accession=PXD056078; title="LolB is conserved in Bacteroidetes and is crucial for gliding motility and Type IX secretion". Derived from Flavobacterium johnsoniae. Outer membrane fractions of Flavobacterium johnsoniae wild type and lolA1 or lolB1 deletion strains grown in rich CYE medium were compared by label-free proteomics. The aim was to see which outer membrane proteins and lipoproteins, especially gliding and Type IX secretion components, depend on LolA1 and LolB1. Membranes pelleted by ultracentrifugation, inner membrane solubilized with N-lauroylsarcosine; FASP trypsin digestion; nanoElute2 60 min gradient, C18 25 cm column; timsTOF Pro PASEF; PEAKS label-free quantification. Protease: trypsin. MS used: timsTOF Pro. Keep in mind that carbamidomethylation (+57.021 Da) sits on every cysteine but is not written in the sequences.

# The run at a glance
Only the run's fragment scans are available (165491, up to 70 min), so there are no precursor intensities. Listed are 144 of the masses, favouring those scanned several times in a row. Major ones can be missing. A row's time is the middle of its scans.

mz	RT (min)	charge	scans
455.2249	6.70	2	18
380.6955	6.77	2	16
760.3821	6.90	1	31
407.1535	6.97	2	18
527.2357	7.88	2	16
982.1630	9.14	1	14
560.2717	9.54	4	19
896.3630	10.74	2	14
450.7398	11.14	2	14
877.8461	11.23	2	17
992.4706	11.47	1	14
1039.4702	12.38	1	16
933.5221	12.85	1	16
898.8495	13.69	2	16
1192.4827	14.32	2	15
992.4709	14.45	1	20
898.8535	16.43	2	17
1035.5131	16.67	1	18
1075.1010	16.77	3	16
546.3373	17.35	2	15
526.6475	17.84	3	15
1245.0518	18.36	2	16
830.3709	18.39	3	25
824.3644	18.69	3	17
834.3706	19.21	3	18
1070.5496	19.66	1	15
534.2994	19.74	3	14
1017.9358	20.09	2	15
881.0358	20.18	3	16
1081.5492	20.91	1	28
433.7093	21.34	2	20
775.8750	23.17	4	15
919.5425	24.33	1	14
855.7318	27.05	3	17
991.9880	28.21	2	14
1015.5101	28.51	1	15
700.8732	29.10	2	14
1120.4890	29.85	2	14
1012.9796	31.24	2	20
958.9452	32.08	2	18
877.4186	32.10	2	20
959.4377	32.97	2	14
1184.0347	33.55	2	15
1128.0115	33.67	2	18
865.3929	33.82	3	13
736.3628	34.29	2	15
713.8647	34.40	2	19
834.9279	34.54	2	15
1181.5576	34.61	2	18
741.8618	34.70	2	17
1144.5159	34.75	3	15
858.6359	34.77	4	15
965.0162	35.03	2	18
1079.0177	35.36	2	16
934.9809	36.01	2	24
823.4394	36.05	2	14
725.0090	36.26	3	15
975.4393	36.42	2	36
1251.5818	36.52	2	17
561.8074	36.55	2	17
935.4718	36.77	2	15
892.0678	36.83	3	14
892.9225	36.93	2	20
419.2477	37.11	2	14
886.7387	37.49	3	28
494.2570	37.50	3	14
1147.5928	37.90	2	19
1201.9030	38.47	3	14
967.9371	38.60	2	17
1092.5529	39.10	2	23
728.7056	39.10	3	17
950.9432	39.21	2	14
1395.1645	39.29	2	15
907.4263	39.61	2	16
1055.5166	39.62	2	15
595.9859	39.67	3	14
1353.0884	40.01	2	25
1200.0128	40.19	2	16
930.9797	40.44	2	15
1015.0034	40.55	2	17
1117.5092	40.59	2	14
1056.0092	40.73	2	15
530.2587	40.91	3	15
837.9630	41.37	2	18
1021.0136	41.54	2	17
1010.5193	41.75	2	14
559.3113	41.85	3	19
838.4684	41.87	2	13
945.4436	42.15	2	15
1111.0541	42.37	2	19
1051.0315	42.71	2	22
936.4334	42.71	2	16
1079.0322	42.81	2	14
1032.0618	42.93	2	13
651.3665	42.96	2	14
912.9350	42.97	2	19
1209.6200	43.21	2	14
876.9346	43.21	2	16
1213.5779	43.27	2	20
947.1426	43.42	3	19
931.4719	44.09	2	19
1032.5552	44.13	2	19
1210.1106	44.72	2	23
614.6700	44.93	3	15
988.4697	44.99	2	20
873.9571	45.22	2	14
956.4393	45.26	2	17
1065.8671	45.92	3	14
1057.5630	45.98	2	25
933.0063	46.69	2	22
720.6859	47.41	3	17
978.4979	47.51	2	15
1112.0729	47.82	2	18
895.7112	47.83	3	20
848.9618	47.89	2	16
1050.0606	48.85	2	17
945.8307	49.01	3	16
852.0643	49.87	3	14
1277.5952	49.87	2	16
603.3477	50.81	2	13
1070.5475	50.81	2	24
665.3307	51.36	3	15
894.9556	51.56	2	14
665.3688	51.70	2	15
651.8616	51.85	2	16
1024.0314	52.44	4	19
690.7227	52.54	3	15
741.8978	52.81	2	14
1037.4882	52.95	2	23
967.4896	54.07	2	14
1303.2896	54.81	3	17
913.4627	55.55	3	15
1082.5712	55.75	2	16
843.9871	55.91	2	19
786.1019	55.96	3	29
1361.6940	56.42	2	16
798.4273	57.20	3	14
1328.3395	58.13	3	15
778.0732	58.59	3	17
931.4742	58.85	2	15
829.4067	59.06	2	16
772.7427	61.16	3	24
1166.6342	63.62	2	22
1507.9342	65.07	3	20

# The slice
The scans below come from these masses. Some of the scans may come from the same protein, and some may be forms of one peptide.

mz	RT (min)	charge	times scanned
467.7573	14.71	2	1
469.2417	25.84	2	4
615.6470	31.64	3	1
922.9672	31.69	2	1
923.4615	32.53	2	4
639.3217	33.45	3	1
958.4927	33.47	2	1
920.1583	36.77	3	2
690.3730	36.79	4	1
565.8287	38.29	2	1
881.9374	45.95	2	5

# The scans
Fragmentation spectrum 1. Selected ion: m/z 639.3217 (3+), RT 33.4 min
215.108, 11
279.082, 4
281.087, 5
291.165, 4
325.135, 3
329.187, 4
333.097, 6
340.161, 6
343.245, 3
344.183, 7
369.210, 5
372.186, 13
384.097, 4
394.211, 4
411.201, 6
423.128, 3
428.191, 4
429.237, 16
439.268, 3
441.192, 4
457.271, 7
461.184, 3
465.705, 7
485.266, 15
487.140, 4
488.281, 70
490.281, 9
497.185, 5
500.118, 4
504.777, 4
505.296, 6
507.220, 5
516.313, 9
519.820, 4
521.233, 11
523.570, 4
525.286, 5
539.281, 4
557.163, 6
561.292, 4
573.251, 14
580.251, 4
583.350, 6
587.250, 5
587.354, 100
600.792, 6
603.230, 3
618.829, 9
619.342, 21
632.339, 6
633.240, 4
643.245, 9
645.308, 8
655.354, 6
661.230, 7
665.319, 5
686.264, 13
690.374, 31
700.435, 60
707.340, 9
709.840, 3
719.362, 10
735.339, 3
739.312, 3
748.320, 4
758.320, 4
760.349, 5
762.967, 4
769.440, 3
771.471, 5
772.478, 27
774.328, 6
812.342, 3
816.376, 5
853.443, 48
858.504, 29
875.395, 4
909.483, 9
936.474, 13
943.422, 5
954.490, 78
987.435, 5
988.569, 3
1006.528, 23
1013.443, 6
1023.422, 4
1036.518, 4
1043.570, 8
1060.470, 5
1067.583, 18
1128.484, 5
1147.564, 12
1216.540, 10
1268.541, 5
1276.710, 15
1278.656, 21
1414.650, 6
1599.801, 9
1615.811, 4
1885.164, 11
What each peak is: 488.281 -> y4, 587.354 -> y5 +V, 700.435 -> y6 +I, 771.471 -> y7 +A, 858.504 -> y8 +S, 1043.570 -> y11 +GGA, 1615.811 -> y17, 372.186 -> b5, 485.266 -> b6 +I, 645.308 -> b7 +C, 816.376 -> b9 +NG, 987.435 -> b12 +GGG, 1216.540 -> b15 +ASA, 1414.650 -> y15-NH3, 707.340 -> y15-H2O^2, 1128.484 -> b14-NH3
Candidate: TGAAAICNGGGGASAIVIERA
Confidence: 90%
Not ruled out: none close
Protein: acetyl-CoA C-acetyltransferase (Fjoh_4612, A5FB08)

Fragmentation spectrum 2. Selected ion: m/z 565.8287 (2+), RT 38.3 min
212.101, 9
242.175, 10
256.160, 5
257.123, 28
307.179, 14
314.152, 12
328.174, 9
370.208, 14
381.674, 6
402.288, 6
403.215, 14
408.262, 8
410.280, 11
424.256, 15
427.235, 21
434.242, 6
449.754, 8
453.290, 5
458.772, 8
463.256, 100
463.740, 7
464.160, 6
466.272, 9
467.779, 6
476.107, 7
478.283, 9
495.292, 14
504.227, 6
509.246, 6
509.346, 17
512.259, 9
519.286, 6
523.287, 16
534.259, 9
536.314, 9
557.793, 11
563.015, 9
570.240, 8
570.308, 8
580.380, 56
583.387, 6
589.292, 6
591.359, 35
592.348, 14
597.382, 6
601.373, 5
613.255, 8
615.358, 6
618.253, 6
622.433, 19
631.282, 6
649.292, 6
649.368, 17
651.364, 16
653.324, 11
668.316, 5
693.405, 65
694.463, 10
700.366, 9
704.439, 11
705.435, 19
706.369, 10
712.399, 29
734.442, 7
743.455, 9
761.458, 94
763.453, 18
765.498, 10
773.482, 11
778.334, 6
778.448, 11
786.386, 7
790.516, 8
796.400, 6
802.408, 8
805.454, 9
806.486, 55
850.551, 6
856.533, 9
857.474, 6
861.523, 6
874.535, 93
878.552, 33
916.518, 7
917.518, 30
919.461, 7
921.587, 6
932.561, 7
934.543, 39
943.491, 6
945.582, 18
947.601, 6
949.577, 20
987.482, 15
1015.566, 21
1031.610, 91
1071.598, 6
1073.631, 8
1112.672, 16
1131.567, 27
What each peak is: 463.256 -> y4, 591.359 -> y5 +K, 704.439 -> y6 +L, 761.458 -> y7 +G, 874.535 -> y8 +L, 945.582 -> y9 +A, 257.123 -> b3 +ANA, 370.208 -> b4 +L, 427.235 -> b5 +G, 878.552 -> b9, 949.577 -> b10 +A, 523.287 -> b6-NH3, 861.523 -> b9-NH3, 932.561 -> b10-NH3, 850.551 -> a9, 921.587 -> a10, 410.280 -> internal KPLA
Candidate: ANALGLKPLAY
Confidence: 99%
Not ruled out: none close
Protein: acetyl-CoA C-acetyltransferase (Fjoh_4612, A5FB08)

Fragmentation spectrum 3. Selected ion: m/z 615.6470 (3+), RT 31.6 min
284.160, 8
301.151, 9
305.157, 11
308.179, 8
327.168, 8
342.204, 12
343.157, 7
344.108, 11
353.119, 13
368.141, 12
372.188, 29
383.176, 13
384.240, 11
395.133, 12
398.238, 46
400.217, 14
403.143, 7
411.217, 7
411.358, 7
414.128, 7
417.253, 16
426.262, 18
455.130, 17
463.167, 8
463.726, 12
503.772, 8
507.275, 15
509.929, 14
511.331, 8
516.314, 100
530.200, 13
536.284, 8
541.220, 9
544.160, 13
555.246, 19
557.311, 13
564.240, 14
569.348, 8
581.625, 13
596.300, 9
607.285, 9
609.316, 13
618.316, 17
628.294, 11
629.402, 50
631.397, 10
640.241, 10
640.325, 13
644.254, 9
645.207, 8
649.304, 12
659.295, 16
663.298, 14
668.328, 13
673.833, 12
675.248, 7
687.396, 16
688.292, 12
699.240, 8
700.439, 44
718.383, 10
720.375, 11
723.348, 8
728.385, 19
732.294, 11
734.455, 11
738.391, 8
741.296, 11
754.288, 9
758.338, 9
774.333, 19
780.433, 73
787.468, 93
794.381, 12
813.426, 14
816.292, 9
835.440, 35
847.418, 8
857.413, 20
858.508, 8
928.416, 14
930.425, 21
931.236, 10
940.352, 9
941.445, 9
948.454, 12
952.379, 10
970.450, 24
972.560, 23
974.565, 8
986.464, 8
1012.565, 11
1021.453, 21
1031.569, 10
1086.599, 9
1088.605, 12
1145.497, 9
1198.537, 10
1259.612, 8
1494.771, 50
Relative to scan 1, the neutral mass is about 71.02 Da lighter. Recurring here: scan 1's b5. Moved by the same mass: that scan's b15 to 1145.497 (b14 here), y4 to 417.253 (y3 here), y6 to 629.402 (y5 here), y7 to 700.439 (y6 here), y8 to 787.468 (y7 here).
What each peak is: 417.253 -> y3 +IER, 516.314 -> y4 +V, 629.402 -> y5 +I, 700.439 -> y6 +A, 787.468 -> y7 +S, 858.508 -> y8 +A, 972.560 -> y10 +GG, 1086.599 -> y12 +GG, 301.151 -> b4, 372.188 -> b5 +A, 930.425 -> b11, 1145.497 -> b14 +GAS, 400.217 -> y3-NH3, 342.204 -> y6-NH3^2, 728.385 -> y15-H2O^2, 1198.537 -> b15-H2O
Candidate: TGAAAICNGGGGASAIVIER
Confidence: 99%
Not ruled out: none close
Protein: acetyl-CoA C-acetyltransferase (Fjoh_4612, A5FB08)

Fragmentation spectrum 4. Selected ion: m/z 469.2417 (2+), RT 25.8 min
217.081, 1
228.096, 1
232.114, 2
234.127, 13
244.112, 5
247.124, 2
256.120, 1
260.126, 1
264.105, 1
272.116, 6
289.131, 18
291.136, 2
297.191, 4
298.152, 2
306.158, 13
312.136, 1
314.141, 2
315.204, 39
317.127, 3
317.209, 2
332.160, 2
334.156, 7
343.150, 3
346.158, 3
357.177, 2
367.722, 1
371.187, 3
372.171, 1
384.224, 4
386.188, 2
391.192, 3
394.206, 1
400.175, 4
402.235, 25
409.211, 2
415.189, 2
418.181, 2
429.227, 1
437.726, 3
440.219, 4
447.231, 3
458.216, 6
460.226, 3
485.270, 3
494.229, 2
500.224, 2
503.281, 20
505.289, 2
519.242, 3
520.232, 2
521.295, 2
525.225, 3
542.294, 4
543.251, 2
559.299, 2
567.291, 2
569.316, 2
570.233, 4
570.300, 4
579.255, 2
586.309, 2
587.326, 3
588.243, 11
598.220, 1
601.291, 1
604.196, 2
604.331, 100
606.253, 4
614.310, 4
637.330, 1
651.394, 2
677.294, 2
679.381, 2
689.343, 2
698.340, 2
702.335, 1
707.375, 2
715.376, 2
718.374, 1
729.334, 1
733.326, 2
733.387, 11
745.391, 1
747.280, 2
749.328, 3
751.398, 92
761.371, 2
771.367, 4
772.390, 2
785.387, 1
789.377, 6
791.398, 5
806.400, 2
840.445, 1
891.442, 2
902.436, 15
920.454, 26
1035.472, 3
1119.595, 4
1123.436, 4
What each peak is: 315.204 -> y3 +PAK, 402.235 -> y4 +S, 503.281 -> y5 +T, 604.331 -> y6 +T, 751.398 -> y7 +F, 334.156 -> b2 +WF, 297.191 -> y3-H2O, 384.224 -> y4-H2O, 485.270 -> y5-H2O, 733.387 -> y7-H2O, 306.158 -> a2, 357.177 -> internal TSPA
Candidate: WFTTSPAK
Confidence: 99%
Not ruled out: none close
Protein: acetyl-CoA C-acetyltransferase (Fjoh_4612, A5FB08)

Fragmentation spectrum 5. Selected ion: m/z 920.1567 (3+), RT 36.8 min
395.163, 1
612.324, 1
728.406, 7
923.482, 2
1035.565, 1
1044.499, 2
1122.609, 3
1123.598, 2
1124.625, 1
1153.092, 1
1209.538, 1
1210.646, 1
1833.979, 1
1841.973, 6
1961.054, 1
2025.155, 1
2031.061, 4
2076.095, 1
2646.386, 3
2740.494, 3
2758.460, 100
What each peak is: 728.406 -> y8, 1035.565 -> y11 +LGH, 1122.609 -> y12 +S, 1961.054 -> y21, 2076.095 -> y22 +D, 1153.092 -> y24^2 +DN, 2031.061 -> b20, 2758.460 -> precursor
Candidate: ILNLDNDKVNVNGGAVSLGHPLGASGAR
Confidence: 60%
Not ruled out: other (confidence 40%)
Protein: acetyl-CoA C-acetyltransferase (Fjoh_4612, A5FB08), if the peptide is right

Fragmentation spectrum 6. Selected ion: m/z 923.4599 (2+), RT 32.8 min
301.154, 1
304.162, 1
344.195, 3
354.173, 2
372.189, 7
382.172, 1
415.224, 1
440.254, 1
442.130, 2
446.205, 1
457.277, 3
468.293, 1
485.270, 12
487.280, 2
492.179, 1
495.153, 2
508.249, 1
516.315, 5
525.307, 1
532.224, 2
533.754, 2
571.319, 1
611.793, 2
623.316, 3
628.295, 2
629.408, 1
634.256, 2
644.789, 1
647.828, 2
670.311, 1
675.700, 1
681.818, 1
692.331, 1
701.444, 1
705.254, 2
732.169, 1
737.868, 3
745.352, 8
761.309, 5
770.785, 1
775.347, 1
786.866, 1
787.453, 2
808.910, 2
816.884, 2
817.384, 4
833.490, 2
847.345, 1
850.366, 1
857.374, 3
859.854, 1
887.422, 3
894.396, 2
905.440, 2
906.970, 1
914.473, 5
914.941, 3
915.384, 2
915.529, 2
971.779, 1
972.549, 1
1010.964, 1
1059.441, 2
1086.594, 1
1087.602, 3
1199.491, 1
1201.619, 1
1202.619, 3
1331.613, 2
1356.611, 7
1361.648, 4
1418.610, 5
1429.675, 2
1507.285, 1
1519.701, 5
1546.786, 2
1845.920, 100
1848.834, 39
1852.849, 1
Against scan 3, the neutral mass is about 0.99 Da heavier. Shared peaks include scan 3's b4, b5, y4, y10 and y12.
What each peak is: 304.162 -> y2 +ER, 516.315 -> y4 +VI, 915.529 -> y9, 972.549 -> y10 +G, 1086.594 -> y12 +GG, 1201.619 -> y13 +N[Deamidated], 1361.648 -> y14 +C, 737.868 -> y15^2 +I, 808.910 -> y17^2 +AA, 301.154 -> b4, 372.189 -> b5 +A, 485.270 -> b6 +I, 1429.675 -> b17, 354.173 -> b5-H2O, 344.195 -> a5, 457.277 -> a6, 914.941 -> precursor-NH3^2, 1845.920 -> precursor
Candidate: TGAAAICN[Deamidated]GGGGASAIVIER
Confidence: 99%
Not ruled out: none close
Protein: acetyl-CoA C-acetyltransferase (Fjoh_4612, A5FB08)

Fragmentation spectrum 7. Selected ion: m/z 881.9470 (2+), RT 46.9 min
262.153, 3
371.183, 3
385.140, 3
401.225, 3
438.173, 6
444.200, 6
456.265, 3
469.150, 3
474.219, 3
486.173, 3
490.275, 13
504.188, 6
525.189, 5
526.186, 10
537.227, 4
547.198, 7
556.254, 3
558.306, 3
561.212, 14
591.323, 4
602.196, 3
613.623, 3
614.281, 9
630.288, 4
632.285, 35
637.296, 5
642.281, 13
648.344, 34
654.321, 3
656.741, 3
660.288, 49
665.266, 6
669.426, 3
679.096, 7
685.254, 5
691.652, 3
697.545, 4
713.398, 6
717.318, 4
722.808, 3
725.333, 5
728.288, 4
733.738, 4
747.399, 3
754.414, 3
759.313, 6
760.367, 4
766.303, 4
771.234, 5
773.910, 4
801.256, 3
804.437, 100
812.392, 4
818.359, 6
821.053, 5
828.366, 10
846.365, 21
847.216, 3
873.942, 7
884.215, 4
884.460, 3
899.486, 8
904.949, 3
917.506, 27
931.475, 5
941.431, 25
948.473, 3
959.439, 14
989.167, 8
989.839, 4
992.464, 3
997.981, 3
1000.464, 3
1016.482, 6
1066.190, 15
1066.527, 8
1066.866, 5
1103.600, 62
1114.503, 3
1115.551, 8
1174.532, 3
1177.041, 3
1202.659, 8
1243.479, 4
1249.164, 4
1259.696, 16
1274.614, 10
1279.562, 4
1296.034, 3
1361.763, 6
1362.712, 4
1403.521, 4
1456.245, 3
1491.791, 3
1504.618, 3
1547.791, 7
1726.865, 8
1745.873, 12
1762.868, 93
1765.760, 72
What each peak is: 490.275 -> y4, 591.323 -> y5 +T, 648.344 -> y6 +G, 804.437 -> y8 +GV, 917.506 -> y9 +L, 1103.600 -> y10 +W, 1202.659 -> y11 +V, 1259.696 -> y12 +G, 773.910 -> y15^2 +GET, 504.188 -> b5, 561.212 -> b6 +G, 660.288 -> b7 +V, 846.365 -> b8 +W, 959.439 -> b9 +L, 1016.482 -> b10 +G, 1115.551 -> b11 +V, 385.140 -> b4-H2O, 642.281 -> b7-H2O, 828.366 -> b8-H2O, 941.431 -> b9-H2O, 632.285 -> a7, 1762.868 -> precursor
Candidate: SEGETGVWLGVGTPFAR
Confidence: 99%
Not ruled out: none close
Protein: Octanoyltransferase (lipB, A5FIL6)

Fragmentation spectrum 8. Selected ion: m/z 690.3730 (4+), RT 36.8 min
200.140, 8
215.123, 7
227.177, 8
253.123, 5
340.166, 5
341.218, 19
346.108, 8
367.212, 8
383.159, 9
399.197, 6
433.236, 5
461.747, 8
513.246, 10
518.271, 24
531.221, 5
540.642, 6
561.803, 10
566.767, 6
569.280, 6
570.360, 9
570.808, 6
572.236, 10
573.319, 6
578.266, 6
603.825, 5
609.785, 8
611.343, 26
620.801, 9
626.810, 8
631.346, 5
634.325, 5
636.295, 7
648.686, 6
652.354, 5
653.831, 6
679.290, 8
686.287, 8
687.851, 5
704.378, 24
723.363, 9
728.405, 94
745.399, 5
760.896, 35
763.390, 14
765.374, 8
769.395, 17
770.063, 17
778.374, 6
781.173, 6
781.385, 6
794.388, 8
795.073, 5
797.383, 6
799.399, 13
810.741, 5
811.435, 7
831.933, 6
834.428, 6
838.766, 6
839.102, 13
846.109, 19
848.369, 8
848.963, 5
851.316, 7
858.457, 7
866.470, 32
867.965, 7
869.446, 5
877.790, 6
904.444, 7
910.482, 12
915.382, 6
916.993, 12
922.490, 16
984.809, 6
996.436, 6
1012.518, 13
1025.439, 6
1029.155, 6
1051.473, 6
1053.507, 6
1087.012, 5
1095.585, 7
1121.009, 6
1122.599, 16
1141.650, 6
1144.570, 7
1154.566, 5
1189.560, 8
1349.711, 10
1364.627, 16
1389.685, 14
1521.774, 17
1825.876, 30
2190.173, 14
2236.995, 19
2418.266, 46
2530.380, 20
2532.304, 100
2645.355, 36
What each peak is: 518.271 -> y6, 631.346 -> y7 +L, 728.405 -> y8 +P, 433.236 -> y9^2 +H, 922.490 -> y10 +G, 461.747 -> y10^2, 1122.599 -> y12 +SL, 561.803 -> y12^2, 611.343 -> y13^2 +V, 1349.711 -> y15 +GA, 760.896 -> y17^2 +NG, 916.993 -> y20^2 +VNV, 2190.173 -> y23 +NDK, 1095.585 -> y23^2, 2418.266 -> y25 +LD, 2532.304 -> y26 +N, 2645.355 -> y27 +L, 227.177 -> b2 +IL, 341.218 -> b3 +N, 769.395 -> b15^2, 858.457 -> y19-H2O^2, 1144.570 -> y24-NH3^2, 781.385 -> b7-NH3, 910.482 -> b18-NH3^2
Candidate: ILNLDNDKVNVNGGAVSLGHPLGASGAR
Confidence: 99%
Not ruled out: none close
Protein: acetyl-CoA C-acetyltransferase (Fjoh_4612, A5FB08)

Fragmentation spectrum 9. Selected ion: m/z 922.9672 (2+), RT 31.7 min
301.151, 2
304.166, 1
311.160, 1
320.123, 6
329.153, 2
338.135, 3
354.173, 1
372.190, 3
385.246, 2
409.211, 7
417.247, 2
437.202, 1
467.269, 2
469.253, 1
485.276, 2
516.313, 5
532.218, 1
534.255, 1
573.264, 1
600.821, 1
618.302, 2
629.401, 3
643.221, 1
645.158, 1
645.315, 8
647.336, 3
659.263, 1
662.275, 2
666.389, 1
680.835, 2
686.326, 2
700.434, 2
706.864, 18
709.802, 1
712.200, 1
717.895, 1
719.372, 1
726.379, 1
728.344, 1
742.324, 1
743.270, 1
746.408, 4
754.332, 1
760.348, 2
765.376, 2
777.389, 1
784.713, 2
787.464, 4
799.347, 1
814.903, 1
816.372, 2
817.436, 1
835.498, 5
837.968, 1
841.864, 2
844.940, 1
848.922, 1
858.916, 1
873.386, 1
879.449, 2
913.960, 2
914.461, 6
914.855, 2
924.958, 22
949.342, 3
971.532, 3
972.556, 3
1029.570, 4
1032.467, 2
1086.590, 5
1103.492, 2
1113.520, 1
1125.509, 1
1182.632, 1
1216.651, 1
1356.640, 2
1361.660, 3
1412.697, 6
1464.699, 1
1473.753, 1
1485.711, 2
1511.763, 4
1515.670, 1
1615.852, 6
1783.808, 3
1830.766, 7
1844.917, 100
Same neutral mass as scan 3, in a different charge state and at about the same time. Recurring here: that scan's b5, y3, y4, y5, y6, y7, y10 and y12.
What each peak is: 304.166 -> y2 +ER, 417.247 -> y3 +I, 516.313 -> y4 +V, 629.401 -> y5 +I, 700.434 -> y6 +A, 787.464 -> y7 +S, 972.556 -> y10 +GGA, 1029.570 -> y11 +G, 1086.590 -> y12 +G, 600.821 -> y13^2 +N, 680.835 -> y14^2 +C, 1473.753 -> y15 +I, 1615.852 -> y17 +AA, 301.151 -> b4, 372.190 -> b5 +A, 485.276 -> b6 +I, 645.315 -> b7 +C, 816.372 -> b9 +NG, 873.386 -> b10 +G, 1182.632 -> y13-H2O, 354.173 -> b5-H2O, 467.269 -> b6-H2O, 742.324 -> b8-NH3, 799.347 -> b9-NH3, 913.960 -> precursor-H2O^2, 914.461 -> precursor-NH3^2
Candidate: TGAAAICNGGGGASAIVIER
Confidence: 99%
Not ruled out: none close
Protein: acetyl-CoA C-acetyltransferase (Fjoh_4612, A5FB08)

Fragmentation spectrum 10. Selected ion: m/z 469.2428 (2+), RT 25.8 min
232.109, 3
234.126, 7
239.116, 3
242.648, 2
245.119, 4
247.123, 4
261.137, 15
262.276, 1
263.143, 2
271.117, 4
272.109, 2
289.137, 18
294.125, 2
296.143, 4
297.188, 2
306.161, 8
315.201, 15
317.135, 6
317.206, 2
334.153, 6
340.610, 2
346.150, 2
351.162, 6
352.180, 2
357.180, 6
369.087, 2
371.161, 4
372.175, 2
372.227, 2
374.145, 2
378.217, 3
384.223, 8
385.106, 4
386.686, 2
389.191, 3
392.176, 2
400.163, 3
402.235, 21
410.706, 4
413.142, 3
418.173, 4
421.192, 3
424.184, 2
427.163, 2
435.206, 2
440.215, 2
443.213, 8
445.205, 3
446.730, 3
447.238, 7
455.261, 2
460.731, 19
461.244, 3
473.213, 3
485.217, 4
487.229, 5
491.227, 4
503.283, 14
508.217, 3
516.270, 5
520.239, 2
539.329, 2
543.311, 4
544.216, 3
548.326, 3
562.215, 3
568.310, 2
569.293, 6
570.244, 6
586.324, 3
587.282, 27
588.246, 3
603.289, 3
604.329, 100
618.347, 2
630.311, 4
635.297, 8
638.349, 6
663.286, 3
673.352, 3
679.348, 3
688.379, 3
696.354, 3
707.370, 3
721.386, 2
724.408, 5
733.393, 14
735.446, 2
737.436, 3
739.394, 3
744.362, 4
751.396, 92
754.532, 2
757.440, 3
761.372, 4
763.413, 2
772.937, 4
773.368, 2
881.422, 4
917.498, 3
The same precursor as scan 4 and at about the same time. The peaks in common include scan 4's b2, y3, y4, y5, y6 and y7.
What each peak is: 315.201 -> y3 +PAK, 402.235 -> y4 +S, 503.283 -> y5 +T, 604.329 -> y6 +T, 751.396 -> y7 +F, 334.153 -> b2 +WF, 435.206 -> b3 +T, 384.223 -> y4-H2O, 586.324 -> y6-H2O, 733.393 -> y7-H2O, 773.368 -> b7-H2O, 306.161 -> a2, 460.731 -> precursor-NH3^2
Candidate: WFTTSPAK
Confidence: 99%
Not ruled out: none close
Protein: acetyl-CoA C-acetyltransferase (Fjoh_4612, A5FB08)

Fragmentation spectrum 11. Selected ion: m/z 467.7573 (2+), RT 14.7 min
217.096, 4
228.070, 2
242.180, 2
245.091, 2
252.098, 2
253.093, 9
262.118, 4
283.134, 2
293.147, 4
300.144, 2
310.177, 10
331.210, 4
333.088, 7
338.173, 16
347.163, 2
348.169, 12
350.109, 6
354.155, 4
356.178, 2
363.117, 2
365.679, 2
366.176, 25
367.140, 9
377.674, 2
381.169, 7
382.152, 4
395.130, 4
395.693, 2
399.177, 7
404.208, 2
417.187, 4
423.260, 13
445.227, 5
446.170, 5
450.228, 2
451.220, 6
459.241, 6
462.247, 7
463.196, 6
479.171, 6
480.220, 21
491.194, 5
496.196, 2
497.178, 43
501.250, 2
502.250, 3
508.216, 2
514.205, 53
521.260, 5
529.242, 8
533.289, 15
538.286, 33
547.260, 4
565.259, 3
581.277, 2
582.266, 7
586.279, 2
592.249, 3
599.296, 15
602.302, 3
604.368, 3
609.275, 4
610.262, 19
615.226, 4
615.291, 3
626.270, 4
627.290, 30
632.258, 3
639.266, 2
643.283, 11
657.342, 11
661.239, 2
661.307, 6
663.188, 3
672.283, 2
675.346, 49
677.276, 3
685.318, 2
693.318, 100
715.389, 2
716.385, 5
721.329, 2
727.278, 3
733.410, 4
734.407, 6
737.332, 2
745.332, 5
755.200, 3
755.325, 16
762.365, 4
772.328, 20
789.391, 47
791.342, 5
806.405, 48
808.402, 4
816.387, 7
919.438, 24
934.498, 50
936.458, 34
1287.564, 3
What each peak is: 331.210 -> y3 +GVR, 462.247 -> y4 +M, 533.289 -> y5 +A, 693.318 -> y6 +C, 347.163 -> y6^2, 806.405 -> y7 +I, 661.307 -> b6, 445.227 -> y4-NH3, 586.279 -> b5-H2O, 459.241 -> precursor-NH3^2, 934.498 -> precursor
Candidate: KICAMGVR
Confidence: 90%
Not ruled out: none close
Protein: Octanoyltransferase (lipB, A5FIL6)
Probable second peptide in the scan: FNHDIYK/2 at m/z 468.73, with 262.118 -> b2, 310.177 -> y2, 399.177 -> b3, 423.260 -> y3, 514.205 -> b4, 538.286 -> y4, 627.290 -> b5, 675.346 -> y5, 789.391 -> y6

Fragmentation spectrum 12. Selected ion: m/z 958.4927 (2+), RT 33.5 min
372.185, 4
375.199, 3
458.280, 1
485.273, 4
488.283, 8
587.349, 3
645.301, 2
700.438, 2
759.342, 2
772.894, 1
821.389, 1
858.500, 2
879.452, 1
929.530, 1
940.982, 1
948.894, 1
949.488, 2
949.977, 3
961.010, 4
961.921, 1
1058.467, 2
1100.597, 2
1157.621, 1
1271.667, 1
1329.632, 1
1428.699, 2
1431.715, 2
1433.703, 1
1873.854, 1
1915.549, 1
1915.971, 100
The same neutral mass as scan 1, at another charge and at about the same time. The peaks in common include scan 1's b5, b6, b7, y4, y5, y6 and y8.
What each peak is: 375.199 -> y3 +ERA, 488.283 -> y4 +I, 587.349 -> y5 +V, 700.438 -> y6 +I, 858.500 -> y8 +SA, 929.530 -> y9 +A, 1100.597 -> y12 +GGG, 1157.621 -> y13 +G, 1271.667 -> y14 +N, 1431.715 -> y15 +C, 772.894 -> y16^2 +I, 879.452 -> y19^2 +AAA, 372.185 -> b5, 485.273 -> b6 +I, 645.301 -> b7 +C, 759.342 -> b8 +N, 1058.467 -> b13, 1329.632 -> b16 +SAI, 1428.699 -> b17 +V, 949.488 -> precursor-H2O^2, 949.977 -> precursor-NH3^2, 1915.971 -> precursor
Candidate: TGAAAICNGGGGASAIVIERA
Confidence: 99%
Not ruled out: none close
Protein: acetyl-CoA C-acetyltransferase (Fjoh_4612, A5FB08)

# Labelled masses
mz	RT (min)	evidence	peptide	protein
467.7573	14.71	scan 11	KICAMGVR	lipB
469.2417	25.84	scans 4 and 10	WFTTSPAK	acetyl-CoA C-acetyltransferase (A5FB08)
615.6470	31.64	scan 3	TGAAAICNGGGGASAIVIER	acetyl-CoA C-acetyltransferase (A5FB08)
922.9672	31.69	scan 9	TGAAAICNGGGGASAIVIER	acetyl-CoA C-acetyltransferase (A5FB08)
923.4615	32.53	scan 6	TGAAAICN[Deamidated]GGGGASAIVIER	acetyl-CoA C-acetyltransferase (A5FB08)
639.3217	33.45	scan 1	TGAAAICNGGGGASAIVIERA	acetyl-CoA C-acetyltransferase (A5FB08)
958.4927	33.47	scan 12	TGAAAICNGGGGASAIVIERA	acetyl-CoA C-acetyltransferase (A5FB08)
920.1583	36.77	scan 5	ILNLDNDKVNVNGGAVSLGHPLGASGAR (uncertain)	acetyl-CoA C-acetyltransferase (A5FB08), if the peptide is right
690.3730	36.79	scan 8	ILNLDNDKVNVNGGAVSLGHPLGASGAR	acetyl-CoA C-acetyltransferase (A5FB08)
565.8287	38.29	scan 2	ANALGLKPLAY	acetyl-CoA C-acetyltransferase (A5FB08)
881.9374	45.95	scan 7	SEGETGVWLGVGTPFAR	lipB

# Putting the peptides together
- Scans 1, 2, 3, 4, 6, 8, 9, 10 and 12: 5 peptides of acetyl-CoA C-acetyltransferase (Fjoh_4612, A5FB08). These scans cover residues 264-274, 287-294, 329-356 and 372-392 of its 392 residues. Scan 5 may belong here too.
- Scans 7 and 11: 2 peptides of Octanoyltransferase (lipB, A5FIL6). These scans cover residues 140-164 of its 232 residues.